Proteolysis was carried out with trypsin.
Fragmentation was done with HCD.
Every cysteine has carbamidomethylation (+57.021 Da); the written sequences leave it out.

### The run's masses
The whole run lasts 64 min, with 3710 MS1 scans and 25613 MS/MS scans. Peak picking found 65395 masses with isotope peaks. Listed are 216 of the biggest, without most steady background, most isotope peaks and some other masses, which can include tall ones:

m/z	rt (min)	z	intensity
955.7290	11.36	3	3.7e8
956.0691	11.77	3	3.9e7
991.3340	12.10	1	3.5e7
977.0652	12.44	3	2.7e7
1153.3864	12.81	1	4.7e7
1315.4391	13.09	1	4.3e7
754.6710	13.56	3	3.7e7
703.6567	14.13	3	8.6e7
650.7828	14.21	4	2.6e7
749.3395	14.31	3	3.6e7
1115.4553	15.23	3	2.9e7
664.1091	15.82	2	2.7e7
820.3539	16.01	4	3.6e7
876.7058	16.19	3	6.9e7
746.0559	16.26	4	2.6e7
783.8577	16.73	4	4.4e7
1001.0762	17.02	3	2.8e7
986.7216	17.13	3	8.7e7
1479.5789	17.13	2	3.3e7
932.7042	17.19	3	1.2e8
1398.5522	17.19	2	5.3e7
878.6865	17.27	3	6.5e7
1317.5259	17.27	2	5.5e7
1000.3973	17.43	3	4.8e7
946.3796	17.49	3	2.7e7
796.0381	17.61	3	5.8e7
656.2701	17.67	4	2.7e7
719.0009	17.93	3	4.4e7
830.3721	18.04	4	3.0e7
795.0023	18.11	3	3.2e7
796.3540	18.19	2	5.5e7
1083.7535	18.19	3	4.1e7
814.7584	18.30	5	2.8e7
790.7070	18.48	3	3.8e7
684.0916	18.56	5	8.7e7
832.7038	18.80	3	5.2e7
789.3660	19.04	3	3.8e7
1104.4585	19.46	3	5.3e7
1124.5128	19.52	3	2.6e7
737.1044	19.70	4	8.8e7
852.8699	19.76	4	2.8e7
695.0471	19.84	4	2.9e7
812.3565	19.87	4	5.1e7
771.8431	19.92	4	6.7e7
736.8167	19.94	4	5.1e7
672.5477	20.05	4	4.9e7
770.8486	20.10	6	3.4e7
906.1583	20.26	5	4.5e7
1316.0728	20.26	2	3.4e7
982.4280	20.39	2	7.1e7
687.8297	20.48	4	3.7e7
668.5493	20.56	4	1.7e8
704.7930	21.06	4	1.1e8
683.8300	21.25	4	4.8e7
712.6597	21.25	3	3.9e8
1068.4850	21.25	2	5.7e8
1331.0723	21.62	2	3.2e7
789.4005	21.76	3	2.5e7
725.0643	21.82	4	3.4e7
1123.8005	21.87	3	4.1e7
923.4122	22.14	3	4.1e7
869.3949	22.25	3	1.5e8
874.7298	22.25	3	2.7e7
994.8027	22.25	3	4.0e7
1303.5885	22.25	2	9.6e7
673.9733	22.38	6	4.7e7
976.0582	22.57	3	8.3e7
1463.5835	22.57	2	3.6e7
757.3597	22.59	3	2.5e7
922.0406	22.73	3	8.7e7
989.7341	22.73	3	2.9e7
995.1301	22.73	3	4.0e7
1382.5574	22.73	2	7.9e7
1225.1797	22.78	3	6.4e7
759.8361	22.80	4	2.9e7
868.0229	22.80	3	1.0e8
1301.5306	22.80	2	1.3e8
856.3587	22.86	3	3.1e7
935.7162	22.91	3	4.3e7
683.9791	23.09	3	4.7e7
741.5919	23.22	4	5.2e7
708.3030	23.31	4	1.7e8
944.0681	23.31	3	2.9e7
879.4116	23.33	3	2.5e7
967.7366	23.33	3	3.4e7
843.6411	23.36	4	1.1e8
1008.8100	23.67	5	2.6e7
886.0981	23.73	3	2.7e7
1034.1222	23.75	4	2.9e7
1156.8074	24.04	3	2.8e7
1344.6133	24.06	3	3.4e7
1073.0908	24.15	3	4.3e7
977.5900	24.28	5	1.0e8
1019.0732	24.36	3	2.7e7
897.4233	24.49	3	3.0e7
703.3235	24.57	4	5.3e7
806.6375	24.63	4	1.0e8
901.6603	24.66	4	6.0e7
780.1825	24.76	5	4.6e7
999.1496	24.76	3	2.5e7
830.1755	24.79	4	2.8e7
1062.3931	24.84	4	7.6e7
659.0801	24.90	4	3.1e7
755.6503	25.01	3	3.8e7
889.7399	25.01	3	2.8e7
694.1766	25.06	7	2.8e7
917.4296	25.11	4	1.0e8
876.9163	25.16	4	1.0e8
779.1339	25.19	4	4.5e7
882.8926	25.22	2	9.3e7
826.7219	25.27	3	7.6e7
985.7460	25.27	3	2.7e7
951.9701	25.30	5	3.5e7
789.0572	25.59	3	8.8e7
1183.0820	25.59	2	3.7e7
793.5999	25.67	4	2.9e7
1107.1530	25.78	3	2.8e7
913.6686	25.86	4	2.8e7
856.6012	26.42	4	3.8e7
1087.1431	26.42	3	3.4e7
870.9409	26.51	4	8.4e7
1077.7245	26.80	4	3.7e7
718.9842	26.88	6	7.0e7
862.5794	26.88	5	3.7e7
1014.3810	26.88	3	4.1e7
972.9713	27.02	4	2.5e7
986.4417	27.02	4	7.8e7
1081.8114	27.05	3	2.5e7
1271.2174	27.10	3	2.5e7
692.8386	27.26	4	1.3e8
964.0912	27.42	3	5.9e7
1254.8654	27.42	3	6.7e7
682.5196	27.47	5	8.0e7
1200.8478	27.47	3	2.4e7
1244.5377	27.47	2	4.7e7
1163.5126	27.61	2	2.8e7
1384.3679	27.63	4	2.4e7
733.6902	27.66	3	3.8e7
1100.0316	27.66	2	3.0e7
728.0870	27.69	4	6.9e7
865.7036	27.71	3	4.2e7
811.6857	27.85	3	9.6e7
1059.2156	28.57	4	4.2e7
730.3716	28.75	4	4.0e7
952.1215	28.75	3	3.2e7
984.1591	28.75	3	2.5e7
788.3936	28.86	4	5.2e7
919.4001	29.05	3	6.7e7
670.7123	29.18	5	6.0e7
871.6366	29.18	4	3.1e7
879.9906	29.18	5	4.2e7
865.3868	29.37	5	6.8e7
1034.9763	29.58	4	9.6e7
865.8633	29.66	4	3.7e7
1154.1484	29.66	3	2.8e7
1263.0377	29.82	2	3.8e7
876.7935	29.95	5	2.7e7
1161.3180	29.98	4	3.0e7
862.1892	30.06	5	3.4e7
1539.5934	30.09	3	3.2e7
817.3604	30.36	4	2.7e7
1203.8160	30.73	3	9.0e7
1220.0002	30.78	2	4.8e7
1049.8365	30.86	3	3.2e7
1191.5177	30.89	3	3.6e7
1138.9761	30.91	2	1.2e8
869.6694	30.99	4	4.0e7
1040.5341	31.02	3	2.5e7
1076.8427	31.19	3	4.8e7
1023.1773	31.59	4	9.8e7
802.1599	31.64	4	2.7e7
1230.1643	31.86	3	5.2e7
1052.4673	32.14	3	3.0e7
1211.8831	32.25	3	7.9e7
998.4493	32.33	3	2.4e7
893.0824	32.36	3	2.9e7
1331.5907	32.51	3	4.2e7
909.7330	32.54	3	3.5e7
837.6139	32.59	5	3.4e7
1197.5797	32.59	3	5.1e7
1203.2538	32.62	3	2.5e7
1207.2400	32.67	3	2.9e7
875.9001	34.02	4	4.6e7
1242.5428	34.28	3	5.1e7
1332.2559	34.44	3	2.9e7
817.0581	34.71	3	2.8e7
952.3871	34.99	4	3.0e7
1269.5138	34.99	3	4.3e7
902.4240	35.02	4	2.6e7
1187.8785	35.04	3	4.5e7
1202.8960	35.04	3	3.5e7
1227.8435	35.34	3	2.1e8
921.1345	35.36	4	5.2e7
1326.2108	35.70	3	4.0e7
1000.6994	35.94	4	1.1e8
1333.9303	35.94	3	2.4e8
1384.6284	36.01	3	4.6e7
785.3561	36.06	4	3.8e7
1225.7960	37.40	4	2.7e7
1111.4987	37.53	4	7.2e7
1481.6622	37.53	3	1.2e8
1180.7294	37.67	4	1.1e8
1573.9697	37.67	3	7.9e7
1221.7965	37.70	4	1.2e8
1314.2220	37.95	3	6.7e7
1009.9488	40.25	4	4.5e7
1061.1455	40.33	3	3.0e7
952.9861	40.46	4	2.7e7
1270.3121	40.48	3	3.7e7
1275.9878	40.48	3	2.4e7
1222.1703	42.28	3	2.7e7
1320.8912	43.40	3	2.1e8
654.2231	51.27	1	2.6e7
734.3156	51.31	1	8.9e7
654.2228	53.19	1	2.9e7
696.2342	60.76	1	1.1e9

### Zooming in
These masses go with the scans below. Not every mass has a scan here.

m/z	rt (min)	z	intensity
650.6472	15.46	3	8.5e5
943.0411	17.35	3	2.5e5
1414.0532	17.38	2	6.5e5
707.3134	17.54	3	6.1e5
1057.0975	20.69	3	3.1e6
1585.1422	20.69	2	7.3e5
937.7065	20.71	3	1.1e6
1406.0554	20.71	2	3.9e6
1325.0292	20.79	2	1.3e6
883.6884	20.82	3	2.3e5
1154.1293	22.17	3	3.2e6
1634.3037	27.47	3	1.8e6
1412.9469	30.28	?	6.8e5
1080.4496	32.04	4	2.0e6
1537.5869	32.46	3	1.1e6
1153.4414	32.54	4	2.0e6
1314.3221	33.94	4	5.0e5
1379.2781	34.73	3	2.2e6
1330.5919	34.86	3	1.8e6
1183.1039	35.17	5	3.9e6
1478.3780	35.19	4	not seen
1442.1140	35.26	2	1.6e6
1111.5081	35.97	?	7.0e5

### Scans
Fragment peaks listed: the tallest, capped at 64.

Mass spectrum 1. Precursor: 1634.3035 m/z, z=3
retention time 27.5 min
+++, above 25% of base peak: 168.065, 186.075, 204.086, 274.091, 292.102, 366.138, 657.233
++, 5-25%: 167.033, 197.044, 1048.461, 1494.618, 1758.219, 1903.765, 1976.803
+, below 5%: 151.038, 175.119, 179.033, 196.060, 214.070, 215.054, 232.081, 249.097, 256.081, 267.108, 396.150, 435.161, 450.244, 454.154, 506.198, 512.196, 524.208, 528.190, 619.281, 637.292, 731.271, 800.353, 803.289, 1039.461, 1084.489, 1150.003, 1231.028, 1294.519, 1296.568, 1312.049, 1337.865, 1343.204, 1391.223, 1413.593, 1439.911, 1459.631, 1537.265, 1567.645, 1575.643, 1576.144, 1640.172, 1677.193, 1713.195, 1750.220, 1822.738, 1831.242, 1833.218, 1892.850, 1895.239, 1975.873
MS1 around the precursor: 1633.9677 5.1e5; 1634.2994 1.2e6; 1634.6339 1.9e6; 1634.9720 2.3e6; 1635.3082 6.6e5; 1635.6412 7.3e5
Assigned peaks: y1 +R 175.12 | y3 +FQ 450.24 | b2 +EH 267.11 | b3 +E 396.15 | b5 +GA 524.21 | b6 +I 637.29 | b7 +Y 800.35 | b2-H2O 249.10 | b4-H2O 435.16 | b5-H2O 506.20 | b6-H2O 619.28 | HexNAc-2H2O oxonium 168.07 | HexNAc-H2O oxonium 186.08 | HexNAc oxonium 204.09 | NeuAc-H2O oxonium 274.09 | NeuAc oxonium 292.10 | HexHexNAc oxonium 366.14 | HexHexNAcFuc oxonium 512.20 | Hex2HexNAc oxonium 528.19 | HexHexNAcNeuAc oxonium 657.23 | Y1^2 1048.46 | Y2^2 1150.00 | Y3^2 1231.03 | Y4^2 1312.05 | Y0 1892.85
Proposed peptides:
* EHEGAIYPDN(+3007.06)TTDFQR isolated at M+1, very likely, 90%

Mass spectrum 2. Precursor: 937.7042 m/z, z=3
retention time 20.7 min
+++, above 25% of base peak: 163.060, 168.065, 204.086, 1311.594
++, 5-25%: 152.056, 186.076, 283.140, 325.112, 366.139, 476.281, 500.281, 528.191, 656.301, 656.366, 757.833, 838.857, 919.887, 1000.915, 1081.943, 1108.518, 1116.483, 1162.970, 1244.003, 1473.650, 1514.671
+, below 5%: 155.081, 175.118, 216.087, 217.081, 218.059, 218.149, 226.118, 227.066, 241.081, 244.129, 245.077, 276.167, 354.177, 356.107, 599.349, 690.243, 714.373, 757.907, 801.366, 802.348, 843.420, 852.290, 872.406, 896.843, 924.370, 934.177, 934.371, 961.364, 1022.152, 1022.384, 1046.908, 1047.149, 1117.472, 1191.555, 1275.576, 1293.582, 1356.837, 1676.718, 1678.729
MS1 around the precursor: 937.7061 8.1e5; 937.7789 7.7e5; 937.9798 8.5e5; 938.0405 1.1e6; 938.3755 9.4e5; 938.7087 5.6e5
Assigned peaks: y1 +R 175.12 | y2 +T 276.17 | y4 +TV 476.28 | b2 +GC 218.06 | HexNAc-2H2O oxonium 168.07 | HexNAc-H2O oxonium 186.08 | HexNAc oxonium 204.09 | HexHexNAc oxonium 366.14 | Hex2HexNAc oxonium 528.19 | Y1^2 656.30 | Y2^2 757.83 | Y3^2 838.86 | Y4^2 919.89 | Y5^2 1000.92 | Y0 1108.52 | Y1 1311.59 | Y2 1514.67 | Y3 1676.72
Proposed peptides:
* GCMAN(+1702.58)VTVTR, very likely, 90%

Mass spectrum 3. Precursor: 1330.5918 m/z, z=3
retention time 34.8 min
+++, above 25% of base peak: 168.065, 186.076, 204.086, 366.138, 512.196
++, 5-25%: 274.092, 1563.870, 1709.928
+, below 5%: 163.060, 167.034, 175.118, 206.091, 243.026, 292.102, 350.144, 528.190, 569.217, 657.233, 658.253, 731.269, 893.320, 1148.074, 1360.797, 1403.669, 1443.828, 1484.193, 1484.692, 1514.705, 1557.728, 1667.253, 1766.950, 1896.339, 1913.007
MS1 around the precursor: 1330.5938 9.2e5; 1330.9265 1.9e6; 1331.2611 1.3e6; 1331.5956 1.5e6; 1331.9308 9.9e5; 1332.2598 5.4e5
Assigned peaks: no assignments
Proposed peptides: none found

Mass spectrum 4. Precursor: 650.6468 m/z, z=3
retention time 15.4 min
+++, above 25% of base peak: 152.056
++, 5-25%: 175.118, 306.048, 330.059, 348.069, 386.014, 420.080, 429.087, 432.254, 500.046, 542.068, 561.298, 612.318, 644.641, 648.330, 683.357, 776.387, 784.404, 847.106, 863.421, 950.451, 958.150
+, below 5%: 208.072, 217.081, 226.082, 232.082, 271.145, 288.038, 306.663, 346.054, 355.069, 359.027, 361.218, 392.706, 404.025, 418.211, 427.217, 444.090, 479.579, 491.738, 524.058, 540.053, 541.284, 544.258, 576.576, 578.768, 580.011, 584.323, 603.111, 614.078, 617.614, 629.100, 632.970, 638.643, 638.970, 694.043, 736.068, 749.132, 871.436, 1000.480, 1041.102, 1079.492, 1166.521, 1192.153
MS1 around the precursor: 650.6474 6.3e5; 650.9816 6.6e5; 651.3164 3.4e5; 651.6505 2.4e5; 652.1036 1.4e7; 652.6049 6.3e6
Assigned peaks: y1 +R 175.12 | y3 +SV 361.22 | y4 +A 432.25 | y5 +E 561.30 | y6 +S 648.33 | y7 +Q 776.39 | y8 +S 863.42 | y9 +S 950.45 | y10 +E 1079.49 | y11 +S 1166.52 | b4 541.28 | b4^2 271.15 | b5 +A 612.32 | b5^2 306.66 | b6 +A 683.36 | b7 +T 784.40 | b7^2 392.71 | b8 +S 871.44 | b9 +E 1000.48 | b10^2 +S 544.26 | b8-H2O^2 427.22 | b9-H2O^2 491.74 | b11-H2O^2 578.77 | a5 584.32 | precursor-H2O^3 644.64
Proposed peptides:
* RQQQAATSESSQSEASVR, near certain, 99%

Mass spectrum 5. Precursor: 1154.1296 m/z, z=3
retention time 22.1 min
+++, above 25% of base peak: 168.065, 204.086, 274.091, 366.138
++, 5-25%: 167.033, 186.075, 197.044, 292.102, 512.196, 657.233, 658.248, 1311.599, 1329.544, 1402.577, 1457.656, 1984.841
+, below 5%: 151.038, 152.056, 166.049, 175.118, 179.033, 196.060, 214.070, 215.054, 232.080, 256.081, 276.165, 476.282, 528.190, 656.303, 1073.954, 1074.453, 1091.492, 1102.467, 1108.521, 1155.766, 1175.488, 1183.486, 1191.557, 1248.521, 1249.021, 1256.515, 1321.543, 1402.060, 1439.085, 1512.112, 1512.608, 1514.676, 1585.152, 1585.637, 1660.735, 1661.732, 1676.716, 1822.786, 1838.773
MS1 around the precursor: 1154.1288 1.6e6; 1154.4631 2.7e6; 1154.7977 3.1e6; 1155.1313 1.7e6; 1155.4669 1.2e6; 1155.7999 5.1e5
Assigned peaks: y1 +R 175.12 | y2 +T 276.17 | y4 +TV 476.28 | HexNAc-2H2O oxonium 168.07 | HexNAc-H2O oxonium 186.08 | HexNAc oxonium 204.09 | NeuAc-H2O oxonium 274.09 | NeuAc oxonium 292.10 | HexHexNAc oxonium 366.14 | HexHexNAcFuc oxonium 512.20 | Hex2HexNAc oxonium 528.19 | Y1^2 656.30 | HexHexNAcNeuAc oxonium 657.23 | Y0 1108.52 | Y1 1311.60 | Y1+Fuc 1457.66 | Y2 1514.68 | Y2+Fuc 1660.74 | Y3 1676.72 | Y4 1838.77 | Y2+Fuc+i 1661.73
Proposed peptides:
* GCMAN(+2350.83)VTVTR isolated at M+1, very likely, 90%

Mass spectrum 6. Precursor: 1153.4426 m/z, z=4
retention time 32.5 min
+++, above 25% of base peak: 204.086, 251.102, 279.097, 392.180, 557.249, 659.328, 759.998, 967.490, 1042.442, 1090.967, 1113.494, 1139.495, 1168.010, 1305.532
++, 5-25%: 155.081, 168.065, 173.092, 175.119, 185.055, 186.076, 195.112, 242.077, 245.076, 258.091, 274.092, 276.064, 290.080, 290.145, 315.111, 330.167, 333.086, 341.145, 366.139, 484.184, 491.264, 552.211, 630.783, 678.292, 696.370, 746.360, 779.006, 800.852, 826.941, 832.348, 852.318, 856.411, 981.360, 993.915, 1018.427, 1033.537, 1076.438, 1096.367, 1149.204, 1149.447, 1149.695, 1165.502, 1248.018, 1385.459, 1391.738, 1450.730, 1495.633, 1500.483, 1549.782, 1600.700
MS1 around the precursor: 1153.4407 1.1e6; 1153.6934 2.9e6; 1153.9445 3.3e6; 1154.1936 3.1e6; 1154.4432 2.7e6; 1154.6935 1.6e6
Assigned peaks: y4 491.26 | y8 856.41 | y10 +PC 1113.49 | y10^2 557.25 | y11^2 +F 630.78 | y14 +PNE 1600.70 | y14^2 800.85 | y17^2 +PCE 993.92 | y18^2 +P 1042.44 | y19^2 +P 1090.97 | y20^2 +P 1139.50 | y20^3 760.00 | y21^2 +G 1168.01 | y21^3 779.01 | y22^2 +C 1248.02 | y22^3 832.35 | y23^2 +D 1305.53 | b2 +DY 279.10 | b3 +L 392.18 | b4 +C 552.21 | b7 +DGQ 852.32 | b8 +E 981.36 | b11 +DCE 1385.46 | b12 +D 1500.48 | a2 251.10 | internal GP 155.08 | internal PP 195.11 | internal ED 245.08 | internal PC 258.09 | internal CD 276.06 | internal CE 290.08 | internal CGP 315.11 | internal CDG 333.09 | internal EPN 341.15 | internal PPCE 484.18 | internal PPPPCE 678.29
Proposed peptides:
* DYLCDGQEDCEDGSDELDCGPPPPCEPNEFPCGNGHCALK, very likely, 90%

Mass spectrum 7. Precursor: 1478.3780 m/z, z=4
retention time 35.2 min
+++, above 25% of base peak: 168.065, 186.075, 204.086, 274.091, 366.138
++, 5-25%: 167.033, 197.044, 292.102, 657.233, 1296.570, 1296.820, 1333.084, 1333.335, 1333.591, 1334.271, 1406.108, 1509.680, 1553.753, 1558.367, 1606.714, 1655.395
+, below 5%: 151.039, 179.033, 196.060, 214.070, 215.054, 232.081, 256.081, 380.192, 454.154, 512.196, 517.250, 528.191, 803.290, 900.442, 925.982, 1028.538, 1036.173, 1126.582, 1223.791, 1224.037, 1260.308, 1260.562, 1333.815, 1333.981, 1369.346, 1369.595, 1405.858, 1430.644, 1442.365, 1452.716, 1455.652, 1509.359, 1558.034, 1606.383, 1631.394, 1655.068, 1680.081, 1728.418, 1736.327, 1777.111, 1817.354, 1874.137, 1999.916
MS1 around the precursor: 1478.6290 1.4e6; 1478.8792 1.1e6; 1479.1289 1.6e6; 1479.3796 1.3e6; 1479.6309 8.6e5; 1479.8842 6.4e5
Assigned peaks: no assignments
Proposed peptides: no peptide assigned

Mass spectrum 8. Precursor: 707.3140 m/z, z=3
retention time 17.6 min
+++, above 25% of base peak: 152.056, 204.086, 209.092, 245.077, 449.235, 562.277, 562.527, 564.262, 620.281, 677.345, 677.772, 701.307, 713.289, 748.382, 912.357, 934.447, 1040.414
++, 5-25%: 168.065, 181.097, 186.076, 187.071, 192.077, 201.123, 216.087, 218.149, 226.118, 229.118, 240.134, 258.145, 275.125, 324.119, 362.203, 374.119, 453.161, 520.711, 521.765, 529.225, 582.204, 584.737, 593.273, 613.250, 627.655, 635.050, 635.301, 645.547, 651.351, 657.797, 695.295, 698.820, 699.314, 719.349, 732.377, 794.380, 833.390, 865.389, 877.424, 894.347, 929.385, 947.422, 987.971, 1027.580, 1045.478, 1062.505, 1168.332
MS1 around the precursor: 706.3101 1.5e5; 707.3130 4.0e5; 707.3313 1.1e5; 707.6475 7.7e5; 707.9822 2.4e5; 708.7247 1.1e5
Assigned peaks: y3 +SQK 362.20 | y4 +S 449.24 | y5 +D 564.26 | y6 +L 677.35 | y7 +A 748.38 | y8 +E 877.42 | y9 +G 934.45 | y10 +Q 1062.51 | y17^2 947.42 | y2-NH3 258.15 | y10-NH3 1045.48 | b2-H2O 209.09 | b3-H2O 324.12 | b4-H2O 453.16 | b5-H2O 582.20 | b8-H2O 912.36 | b9-H2O 1040.41 | b9-H2O^2 520.71 | b10-H2O^2 584.74 | b11-H2O^2 613.25 | b12-H2O^2 677.77 | b13-H2O^2 713.29 | precursor-H2O^3 701.31 | internal GE 187.07 | internal LD-CO 201.12 | internal LD 229.12 | internal DE 245.08 | internal DEE 374.12
Proposed peptides:
* EPDEEKSDQQGEALDSSQK, near certain, 99%

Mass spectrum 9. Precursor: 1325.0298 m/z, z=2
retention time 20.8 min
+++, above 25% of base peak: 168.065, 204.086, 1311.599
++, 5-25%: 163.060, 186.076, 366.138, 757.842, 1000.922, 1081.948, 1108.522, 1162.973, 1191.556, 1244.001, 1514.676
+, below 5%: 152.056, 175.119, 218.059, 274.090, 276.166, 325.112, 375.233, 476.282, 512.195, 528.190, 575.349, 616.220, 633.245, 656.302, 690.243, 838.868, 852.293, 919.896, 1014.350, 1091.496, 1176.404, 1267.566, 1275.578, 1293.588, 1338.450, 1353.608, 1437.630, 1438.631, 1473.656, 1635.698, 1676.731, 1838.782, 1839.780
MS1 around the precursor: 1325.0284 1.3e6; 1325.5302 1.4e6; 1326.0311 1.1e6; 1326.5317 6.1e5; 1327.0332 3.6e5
Assigned peaks: y1 +R 175.12 | y2 +T 276.17 | y3 +V 375.23 | y4 +T 476.28 | y5 +V 575.35 | b2 +GC 218.06 | b6 633.25 | b6-NH3 616.22 | HexNAc-2H2O oxonium 168.07 | HexNAc-H2O oxonium 186.08 | HexNAc oxonium 204.09 | HexHexNAc oxonium 366.14 | Hex2HexNAc oxonium 528.19 | Y1^2 656.30 | Y2^2 757.84 | Y3^2 838.87 | Y4^2 919.90 | Y5^2 1000.92 | Y0 1108.52 | Y1 1311.60 | Y2 1514.68 | Y3 1676.73 | Y4 1838.78 | Y4+i 1839.78
Proposed peptides:
* GCMANVTVTR, glycosylated (about 1541 Da of glycan, composition uncertain), very likely, 90%

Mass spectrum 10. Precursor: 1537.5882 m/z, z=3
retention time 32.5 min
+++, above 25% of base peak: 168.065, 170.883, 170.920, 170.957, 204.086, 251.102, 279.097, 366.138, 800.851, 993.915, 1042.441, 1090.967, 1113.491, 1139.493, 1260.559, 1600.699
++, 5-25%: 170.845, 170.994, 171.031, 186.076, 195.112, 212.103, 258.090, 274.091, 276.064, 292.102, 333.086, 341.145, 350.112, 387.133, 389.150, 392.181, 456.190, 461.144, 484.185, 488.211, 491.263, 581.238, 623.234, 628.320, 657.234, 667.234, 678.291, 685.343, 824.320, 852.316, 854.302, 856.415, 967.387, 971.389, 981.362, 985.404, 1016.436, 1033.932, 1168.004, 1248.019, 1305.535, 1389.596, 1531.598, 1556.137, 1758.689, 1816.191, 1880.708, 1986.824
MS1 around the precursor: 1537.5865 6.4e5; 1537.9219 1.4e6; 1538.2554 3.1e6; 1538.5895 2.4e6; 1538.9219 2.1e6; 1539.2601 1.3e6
The same neutral mass as scan 6, at another charge and at about the same time. Recurring here: that scan's y14^2, y17^2, y18^2, y19^2, y20^2, y21^2, y22^2 and y23^2.
Assigned peaks: y4 491.26 | y5 +H 628.32 | y6 +G 685.34 | y8 +GN 856.42 | y9 +C 1016.44 | y10 +P 1113.49 | y11 +F 1260.56 | y12 +E 1389.60 | y14 +PN 1600.70 | y14^2 800.85 | y17 +PCE 1986.82 | y17^2 993.92 | y18^2 +P 1042.44 | y19^2 +P 1090.97 | y20^2 +P 1139.49 | y21^2 +G 1168.00 | y22^2 +C 1248.02 | y23^2 +D 1305.54 | y28^2 1556.14 | b2 +DY 279.10 | b3 +L 392.18 | b5 +CD 667.23 | b7 +GQ 852.32 | b8 +E 981.36 | y17-NH3^2 985.40 | y18-NH3^2 1033.93 | a2 251.10 | a7 824.32 | internal PP 195.11 | internal PN 212.10 | internal PC 258.09 | internal CD 276.06 | internal CDG 333.09 | internal EPN 341.15 | internal PCE 387.13 | internal LCD 389.15 | internal CDGQ 461.14 | internal PPCE 484.19 | internal PNEF 488.21 | internal PPPCE 581.24 | internal PCGNGH 623.23 | internal PPPPCE 678.29
Proposed peptides:
* DYLCDGQEDCEDGSDELDCGPPPPCEPNEFPCGNGHCALK, near certain, 99%

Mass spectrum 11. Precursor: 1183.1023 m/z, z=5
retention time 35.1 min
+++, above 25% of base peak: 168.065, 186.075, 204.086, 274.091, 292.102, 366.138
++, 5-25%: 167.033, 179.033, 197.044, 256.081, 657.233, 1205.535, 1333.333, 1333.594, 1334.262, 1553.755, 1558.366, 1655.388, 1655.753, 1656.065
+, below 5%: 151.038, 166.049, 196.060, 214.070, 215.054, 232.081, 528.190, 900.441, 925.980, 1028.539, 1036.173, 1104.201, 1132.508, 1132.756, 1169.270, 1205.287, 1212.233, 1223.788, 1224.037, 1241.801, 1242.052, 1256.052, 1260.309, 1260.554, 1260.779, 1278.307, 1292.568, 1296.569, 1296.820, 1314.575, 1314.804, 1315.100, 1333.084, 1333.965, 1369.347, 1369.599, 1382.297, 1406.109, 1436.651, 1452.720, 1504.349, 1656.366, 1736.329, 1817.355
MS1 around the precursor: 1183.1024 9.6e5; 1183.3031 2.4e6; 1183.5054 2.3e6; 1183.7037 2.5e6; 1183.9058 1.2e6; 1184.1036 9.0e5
Assigned peaks: no assignments
Proposed peptides: none found

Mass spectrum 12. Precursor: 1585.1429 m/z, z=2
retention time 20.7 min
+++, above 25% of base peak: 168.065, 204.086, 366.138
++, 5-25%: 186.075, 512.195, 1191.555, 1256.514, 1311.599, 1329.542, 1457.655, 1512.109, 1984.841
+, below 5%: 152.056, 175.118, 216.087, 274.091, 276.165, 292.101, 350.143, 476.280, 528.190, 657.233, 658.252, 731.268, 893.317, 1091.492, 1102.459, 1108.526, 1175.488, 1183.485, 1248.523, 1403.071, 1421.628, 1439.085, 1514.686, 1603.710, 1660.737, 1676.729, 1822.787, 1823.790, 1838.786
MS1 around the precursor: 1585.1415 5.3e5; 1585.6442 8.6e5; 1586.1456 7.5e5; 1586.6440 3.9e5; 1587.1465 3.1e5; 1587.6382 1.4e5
Assigned peaks: y1 +R 175.12 | y2 +T 276.17 | y4 +TV 476.28 | HexNAc-2H2O oxonium 168.07 | HexNAc-H2O oxonium 186.08 | HexNAc oxonium 204.09 | NeuAc-H2O oxonium 274.09 | NeuAc oxonium 292.10 | HexHexNAc oxonium 366.14 | HexHexNAcFuc oxonium 512.20 | Hex2HexNAc oxonium 528.19 | HexHexNAcNeuAc oxonium 657.23 | Y0 1108.53 | Y1 1311.60 | Y1+Fuc 1457.66 | Y2 1514.69 | Y2+Fuc 1660.74 | Y3 1676.73 | Y4 1838.79
Proposed peptides:
* GCMAN(+2059.73)VTVTR isolated at M+1, very likely, 90%

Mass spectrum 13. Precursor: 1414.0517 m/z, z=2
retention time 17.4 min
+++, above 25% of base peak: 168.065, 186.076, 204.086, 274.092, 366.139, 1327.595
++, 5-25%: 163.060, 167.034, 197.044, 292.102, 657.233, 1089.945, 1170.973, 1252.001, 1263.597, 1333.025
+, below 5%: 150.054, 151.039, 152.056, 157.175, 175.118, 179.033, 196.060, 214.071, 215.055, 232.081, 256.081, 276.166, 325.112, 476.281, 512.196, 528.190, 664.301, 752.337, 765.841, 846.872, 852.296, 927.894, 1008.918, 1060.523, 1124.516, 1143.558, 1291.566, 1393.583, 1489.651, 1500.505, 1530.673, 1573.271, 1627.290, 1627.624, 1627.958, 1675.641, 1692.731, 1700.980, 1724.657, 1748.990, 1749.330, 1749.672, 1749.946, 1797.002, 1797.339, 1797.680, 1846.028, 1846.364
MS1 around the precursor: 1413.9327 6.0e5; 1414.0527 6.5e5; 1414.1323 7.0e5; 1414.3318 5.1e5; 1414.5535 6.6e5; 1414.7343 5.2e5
Assigned peaks: y1 +R 175.12 | y2 +T 276.17 | y4 +TV 476.28 | HexNAc-2H2O oxonium 168.07 | HexNAc-H2O oxonium 186.08 | HexNAc oxonium 204.09 | HexHexNAc oxonium 366.14 | Hex2HexNAc oxonium 528.19 | Y1^2 664.30 | Y2^2 765.84 | Y3^2 846.87 | Y4^2 927.89 | Y5^2 1008.92 | Y0 1124.52 | Y1 1327.60 | Y2 1530.67 | Y3 1692.73
Proposed peptides:
* GCM(+15.99)ANVTVTR carrying about 1703 Da of N-glycan of unsettled composition, very likely, 90%

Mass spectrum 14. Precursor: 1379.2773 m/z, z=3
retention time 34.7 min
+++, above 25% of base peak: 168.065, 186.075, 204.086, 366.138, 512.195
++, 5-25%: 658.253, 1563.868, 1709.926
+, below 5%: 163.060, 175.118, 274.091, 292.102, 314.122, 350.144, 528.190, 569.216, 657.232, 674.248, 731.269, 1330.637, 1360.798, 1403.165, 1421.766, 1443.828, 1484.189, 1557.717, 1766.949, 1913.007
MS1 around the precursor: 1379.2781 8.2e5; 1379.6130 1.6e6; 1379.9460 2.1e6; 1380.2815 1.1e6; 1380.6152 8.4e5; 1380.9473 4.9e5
Assigned peaks: no assignments
Proposed peptides: no confident match

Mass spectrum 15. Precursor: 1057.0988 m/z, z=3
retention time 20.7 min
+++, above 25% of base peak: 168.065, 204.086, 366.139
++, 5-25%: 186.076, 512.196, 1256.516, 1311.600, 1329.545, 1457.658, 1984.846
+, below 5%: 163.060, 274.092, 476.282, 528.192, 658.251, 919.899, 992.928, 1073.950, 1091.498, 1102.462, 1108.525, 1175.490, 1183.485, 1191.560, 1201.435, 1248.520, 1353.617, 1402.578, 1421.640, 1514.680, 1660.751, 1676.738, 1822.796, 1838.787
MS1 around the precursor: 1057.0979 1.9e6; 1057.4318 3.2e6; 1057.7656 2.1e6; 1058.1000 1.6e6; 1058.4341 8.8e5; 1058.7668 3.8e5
Assigned peaks: no assignments
Proposed peptides: unassigned

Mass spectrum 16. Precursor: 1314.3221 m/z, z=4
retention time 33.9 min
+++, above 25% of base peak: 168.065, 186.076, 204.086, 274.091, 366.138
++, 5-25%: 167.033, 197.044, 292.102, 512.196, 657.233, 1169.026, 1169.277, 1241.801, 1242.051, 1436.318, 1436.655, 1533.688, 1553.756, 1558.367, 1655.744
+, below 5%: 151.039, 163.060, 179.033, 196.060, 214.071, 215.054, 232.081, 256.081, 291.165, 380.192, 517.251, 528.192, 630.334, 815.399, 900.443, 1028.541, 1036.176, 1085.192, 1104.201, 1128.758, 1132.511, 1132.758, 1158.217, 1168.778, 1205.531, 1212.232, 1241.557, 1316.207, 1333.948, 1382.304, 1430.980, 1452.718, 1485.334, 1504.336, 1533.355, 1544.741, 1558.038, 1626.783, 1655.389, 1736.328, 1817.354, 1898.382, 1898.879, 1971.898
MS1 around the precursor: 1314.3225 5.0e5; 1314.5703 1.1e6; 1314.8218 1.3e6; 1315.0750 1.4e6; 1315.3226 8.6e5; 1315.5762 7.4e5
Assigned peaks: y3 +GSK 291.17 | y8 900.44 | y9 +K 1028.54 | b3 +ELH 380.19 | b4 +H 517.25 | b5 +L 630.33 | HexNAc-2H2O oxonium 168.07 | HexNAc-H2O oxonium 186.08 | HexNAc oxonium 204.09 | NeuAc-H2O oxonium 274.09 | NeuAc oxonium 292.10 | HexHexNAc oxonium 366.14 | HexHexNAcFuc oxonium 512.20 | Hex2HexNAc oxonium 528.19 | HexHexNAcNeuAc oxonium 657.23 | Y1^3 1036.18 | Y1^2 1553.76 | Y1+Fuc^2 1626.78 | Y3^2 1736.33 | Y4^2 1817.35 | Y5^2 1898.38 | Y5^2+i 1898.88
Proposed peptides:
* ELHHLQEQN(+2350.83)VSNAFLDKGEFYIGSK, very likely, 90%

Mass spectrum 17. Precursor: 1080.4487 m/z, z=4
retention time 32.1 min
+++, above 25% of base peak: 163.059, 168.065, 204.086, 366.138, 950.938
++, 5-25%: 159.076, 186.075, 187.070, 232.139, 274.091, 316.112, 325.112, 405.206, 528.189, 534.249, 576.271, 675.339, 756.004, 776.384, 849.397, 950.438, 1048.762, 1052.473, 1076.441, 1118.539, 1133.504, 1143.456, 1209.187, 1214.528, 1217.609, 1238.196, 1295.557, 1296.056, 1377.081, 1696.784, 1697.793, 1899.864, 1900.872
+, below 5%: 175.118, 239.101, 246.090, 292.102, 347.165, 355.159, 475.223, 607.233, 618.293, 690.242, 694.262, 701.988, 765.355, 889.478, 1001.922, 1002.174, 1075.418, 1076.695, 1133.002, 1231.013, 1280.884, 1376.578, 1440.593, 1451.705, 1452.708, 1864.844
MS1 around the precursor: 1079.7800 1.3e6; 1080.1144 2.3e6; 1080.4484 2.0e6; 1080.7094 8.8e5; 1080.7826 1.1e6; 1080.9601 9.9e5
Assigned peaks: no assignments
Proposed peptides: not identified

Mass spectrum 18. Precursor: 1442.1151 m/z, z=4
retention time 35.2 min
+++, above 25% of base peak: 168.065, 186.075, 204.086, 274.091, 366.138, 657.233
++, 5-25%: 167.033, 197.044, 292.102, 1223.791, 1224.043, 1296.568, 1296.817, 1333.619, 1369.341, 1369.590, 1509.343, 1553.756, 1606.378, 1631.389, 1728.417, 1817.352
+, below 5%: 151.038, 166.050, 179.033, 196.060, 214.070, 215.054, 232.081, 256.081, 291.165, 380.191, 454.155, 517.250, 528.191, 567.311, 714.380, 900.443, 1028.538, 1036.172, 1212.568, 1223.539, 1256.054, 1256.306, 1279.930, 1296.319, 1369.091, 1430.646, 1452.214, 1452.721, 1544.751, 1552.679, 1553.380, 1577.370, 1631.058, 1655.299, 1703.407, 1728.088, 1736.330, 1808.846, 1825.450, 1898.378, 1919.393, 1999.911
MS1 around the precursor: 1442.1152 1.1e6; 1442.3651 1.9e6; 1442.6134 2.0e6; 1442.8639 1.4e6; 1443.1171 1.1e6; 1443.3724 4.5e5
Assigned peaks: y3 +GSK 291.17 | y5 +YI 567.31 | y6 +F 714.38 | y8 +GE 900.44 | y9 +K 1028.54 | b3 +ELH 380.19 | b4 +H 517.25 | HexNAc-2H2O oxonium 168.07 | HexNAc-H2O oxonium 186.08 | HexNAc oxonium 204.09 | NeuAc-H2O oxonium 274.09 | NeuAc oxonium 292.10 | HexHexNAc oxonium 366.14 | Hex2HexNAc oxonium 528.19 | HexHexNAcNeuAc oxonium 657.23 | Y1^3 1036.17 | Y0^2 1452.21 | Y1^2 1553.76 | Y2^2 1655.30 | Y3^2 1736.33 | Y4^2 1817.35 | Y5^2 1898.38 | Y0^2+i 1452.72
Proposed peptides:
* ELHHLQEQN(+2861.00)VSNAFLDKGEFYIGSK isolated at M+1, very likely, 90%

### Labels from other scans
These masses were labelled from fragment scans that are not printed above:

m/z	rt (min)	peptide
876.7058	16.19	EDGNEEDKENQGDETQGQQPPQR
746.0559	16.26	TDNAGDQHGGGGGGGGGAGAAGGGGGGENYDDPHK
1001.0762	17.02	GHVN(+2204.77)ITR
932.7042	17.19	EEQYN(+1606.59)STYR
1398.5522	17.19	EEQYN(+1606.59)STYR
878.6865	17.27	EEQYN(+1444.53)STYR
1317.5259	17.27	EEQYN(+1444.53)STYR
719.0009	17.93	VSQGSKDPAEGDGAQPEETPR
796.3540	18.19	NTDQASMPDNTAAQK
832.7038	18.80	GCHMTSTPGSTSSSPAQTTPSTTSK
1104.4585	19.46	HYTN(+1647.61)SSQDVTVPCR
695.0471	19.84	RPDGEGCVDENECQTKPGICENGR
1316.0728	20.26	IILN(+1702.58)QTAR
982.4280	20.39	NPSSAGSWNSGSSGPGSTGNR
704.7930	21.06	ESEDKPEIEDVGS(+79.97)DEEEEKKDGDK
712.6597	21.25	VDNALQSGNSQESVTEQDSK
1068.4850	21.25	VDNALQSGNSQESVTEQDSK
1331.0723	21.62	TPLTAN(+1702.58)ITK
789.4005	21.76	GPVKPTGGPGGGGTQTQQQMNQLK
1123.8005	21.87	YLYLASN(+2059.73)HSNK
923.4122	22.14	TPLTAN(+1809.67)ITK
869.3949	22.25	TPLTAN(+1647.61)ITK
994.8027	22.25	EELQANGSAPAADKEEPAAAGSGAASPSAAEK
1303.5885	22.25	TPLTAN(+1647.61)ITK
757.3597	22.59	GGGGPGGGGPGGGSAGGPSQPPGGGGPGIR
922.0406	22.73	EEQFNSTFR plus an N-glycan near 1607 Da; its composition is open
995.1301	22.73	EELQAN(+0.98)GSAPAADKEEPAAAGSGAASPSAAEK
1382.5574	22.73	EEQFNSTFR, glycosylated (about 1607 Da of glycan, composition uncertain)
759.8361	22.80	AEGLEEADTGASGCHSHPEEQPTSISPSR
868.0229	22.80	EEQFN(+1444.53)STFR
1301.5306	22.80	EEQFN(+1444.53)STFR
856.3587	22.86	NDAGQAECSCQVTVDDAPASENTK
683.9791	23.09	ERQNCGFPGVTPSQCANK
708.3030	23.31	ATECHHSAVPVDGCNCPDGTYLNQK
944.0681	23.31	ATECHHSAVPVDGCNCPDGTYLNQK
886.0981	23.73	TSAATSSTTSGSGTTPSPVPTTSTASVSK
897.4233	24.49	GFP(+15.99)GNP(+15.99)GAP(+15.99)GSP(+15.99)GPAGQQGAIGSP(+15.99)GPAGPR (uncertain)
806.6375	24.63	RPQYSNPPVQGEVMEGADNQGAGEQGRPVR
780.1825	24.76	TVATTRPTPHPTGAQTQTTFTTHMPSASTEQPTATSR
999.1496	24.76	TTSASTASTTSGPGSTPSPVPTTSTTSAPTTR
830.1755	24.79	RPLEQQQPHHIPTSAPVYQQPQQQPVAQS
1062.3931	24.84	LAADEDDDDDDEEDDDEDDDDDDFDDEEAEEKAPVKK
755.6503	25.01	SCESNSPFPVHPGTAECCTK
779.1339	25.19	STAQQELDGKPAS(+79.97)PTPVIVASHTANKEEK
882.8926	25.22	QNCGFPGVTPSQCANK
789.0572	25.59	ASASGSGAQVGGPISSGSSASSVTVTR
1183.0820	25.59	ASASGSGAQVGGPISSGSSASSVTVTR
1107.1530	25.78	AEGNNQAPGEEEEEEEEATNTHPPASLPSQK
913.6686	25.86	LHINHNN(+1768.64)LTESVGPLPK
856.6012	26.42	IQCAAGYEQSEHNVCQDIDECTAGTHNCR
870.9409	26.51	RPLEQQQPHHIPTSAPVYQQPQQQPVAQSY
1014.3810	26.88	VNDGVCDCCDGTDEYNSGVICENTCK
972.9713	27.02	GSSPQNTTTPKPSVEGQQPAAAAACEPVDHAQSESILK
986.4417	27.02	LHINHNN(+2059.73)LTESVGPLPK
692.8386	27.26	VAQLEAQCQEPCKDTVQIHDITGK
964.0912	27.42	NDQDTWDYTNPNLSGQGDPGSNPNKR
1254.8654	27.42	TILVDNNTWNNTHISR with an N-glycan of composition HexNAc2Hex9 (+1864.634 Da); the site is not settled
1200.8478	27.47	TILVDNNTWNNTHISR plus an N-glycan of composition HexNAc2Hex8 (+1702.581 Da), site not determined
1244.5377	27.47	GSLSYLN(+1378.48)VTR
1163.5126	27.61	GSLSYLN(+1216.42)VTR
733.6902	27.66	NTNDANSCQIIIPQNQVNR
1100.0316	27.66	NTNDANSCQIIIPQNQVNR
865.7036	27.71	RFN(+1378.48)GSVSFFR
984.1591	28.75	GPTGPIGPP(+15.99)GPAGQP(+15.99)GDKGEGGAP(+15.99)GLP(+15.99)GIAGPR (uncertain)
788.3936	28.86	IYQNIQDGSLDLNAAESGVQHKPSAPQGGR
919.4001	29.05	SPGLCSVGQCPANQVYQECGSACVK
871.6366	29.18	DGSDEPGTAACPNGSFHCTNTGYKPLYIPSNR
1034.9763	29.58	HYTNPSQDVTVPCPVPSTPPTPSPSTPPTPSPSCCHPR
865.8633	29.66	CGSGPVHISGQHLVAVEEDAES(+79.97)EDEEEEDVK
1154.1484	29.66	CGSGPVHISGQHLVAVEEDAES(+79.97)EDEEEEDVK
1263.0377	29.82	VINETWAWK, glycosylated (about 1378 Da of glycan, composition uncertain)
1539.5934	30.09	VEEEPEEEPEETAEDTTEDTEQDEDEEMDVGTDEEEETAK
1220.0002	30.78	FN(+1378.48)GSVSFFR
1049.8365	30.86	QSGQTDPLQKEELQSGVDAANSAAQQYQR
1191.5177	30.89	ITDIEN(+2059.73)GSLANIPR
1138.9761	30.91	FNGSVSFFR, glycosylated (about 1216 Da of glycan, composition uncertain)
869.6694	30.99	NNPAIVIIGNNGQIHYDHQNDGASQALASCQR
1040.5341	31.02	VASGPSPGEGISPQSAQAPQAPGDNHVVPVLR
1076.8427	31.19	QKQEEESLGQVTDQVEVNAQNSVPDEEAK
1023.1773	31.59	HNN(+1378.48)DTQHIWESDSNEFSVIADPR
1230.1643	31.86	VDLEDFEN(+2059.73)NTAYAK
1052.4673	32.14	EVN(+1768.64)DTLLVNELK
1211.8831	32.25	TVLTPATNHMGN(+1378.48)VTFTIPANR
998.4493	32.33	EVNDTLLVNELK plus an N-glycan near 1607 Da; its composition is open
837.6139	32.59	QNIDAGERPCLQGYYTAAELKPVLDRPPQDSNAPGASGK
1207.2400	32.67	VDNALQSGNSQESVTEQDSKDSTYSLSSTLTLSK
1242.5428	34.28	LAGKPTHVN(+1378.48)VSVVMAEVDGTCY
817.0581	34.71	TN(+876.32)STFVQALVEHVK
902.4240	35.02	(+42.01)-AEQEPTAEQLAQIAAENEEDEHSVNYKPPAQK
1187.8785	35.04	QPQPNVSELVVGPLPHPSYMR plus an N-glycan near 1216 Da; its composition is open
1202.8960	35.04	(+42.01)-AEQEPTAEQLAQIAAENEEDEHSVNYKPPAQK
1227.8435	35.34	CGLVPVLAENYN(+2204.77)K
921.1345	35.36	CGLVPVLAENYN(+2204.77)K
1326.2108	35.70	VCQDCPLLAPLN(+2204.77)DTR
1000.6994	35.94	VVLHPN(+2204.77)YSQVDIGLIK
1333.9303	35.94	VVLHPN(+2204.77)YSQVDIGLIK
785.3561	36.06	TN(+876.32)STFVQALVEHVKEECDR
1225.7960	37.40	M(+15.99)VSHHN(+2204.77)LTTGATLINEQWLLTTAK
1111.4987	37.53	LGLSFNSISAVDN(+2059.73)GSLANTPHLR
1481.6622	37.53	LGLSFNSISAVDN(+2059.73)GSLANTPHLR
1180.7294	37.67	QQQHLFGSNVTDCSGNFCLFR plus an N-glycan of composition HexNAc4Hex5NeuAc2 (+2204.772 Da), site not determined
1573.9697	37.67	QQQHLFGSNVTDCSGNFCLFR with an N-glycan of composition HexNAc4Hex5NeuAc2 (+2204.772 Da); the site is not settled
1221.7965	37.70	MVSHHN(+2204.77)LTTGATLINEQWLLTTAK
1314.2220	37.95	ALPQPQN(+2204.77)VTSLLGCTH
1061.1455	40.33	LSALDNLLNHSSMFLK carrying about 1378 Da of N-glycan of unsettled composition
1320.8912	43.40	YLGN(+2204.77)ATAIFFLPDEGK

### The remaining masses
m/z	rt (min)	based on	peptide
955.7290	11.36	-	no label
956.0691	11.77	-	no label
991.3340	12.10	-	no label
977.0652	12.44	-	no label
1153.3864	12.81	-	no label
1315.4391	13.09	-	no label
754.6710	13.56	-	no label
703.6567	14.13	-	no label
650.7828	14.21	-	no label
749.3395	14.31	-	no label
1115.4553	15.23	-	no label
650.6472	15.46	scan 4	RQQQAATSESSQSEASVR
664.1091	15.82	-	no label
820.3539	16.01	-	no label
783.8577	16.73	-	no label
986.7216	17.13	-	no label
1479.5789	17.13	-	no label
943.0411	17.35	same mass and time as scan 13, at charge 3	GCM(+15.99)ANVTVTR with an N-glycan of about 1703 Da, composition not settled
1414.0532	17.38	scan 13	GCM(+15.99)ANVTVTR carrying about 1703 Da of N-glycan of unsettled composition
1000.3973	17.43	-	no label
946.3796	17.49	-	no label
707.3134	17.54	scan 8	EPDEEKSDQQGEALDSSQK
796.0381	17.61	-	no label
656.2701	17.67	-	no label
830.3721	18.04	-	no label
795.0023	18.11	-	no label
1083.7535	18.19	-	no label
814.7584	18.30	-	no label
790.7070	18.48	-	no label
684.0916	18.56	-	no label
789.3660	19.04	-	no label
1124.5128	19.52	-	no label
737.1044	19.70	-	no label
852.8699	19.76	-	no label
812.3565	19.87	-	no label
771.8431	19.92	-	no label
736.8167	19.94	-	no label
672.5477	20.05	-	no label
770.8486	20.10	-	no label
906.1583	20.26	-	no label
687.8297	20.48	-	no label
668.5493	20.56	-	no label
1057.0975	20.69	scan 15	no label
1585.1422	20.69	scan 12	GCMAN(+2059.73)VTVTR isolated at M+1
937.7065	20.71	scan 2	GCMAN(+1702.58)VTVTR
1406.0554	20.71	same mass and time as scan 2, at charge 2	GCMAN(+1702.58)VTVTR
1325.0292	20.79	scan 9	GCMANVTVTR plus an N-glycan near 1541 Da; its composition is open
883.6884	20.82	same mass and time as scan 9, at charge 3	GCMANVTVTR plus an N-glycan near 1541 Da; its composition is open
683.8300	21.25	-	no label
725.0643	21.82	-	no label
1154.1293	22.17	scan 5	GCMAN(+2350.83)VTVTR isolated at M+1
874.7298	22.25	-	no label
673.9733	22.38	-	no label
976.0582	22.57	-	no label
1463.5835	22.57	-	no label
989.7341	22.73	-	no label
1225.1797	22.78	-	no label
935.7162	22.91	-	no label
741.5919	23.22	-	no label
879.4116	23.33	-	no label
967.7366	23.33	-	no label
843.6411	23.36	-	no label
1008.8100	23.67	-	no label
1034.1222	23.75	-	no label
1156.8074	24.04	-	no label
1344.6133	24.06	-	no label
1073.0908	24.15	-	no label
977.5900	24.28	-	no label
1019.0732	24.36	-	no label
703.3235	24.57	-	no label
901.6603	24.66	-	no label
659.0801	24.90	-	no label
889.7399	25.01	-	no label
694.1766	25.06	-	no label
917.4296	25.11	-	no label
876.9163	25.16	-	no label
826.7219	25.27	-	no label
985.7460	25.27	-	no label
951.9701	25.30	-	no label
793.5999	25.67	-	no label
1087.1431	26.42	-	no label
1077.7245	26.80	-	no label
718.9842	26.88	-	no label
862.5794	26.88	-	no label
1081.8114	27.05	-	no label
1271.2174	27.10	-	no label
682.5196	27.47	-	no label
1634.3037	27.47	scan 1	EHEGAIYPDN(+3007.06)TTDFQR isolated at M+1
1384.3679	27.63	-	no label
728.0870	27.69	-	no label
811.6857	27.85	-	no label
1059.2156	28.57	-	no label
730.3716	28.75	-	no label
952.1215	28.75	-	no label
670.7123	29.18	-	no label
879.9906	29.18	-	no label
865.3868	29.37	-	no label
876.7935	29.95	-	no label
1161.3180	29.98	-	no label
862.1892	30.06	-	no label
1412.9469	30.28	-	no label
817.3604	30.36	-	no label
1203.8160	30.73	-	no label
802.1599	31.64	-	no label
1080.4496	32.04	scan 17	no label
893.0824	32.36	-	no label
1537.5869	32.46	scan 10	DYLCDGQEDCEDGSDELDCGPPPPCEPNEFPCGNGHCALK
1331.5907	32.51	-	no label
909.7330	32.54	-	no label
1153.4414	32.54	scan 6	DYLCDGQEDCEDGSDELDCGPPPPCEPNEFPCGNGHCALK
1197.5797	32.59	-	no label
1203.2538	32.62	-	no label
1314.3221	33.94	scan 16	ELHHLQEQN(+2350.83)VSNAFLDKGEFYIGSK
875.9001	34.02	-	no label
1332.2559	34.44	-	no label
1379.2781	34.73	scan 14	no label
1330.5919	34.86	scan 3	no label
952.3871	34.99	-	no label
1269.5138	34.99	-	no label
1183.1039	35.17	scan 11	no label
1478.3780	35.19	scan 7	no label
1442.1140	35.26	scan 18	ELHHLQEQN(+2861.00)VSNAFLDKGEFYIGSK isolated at M+1
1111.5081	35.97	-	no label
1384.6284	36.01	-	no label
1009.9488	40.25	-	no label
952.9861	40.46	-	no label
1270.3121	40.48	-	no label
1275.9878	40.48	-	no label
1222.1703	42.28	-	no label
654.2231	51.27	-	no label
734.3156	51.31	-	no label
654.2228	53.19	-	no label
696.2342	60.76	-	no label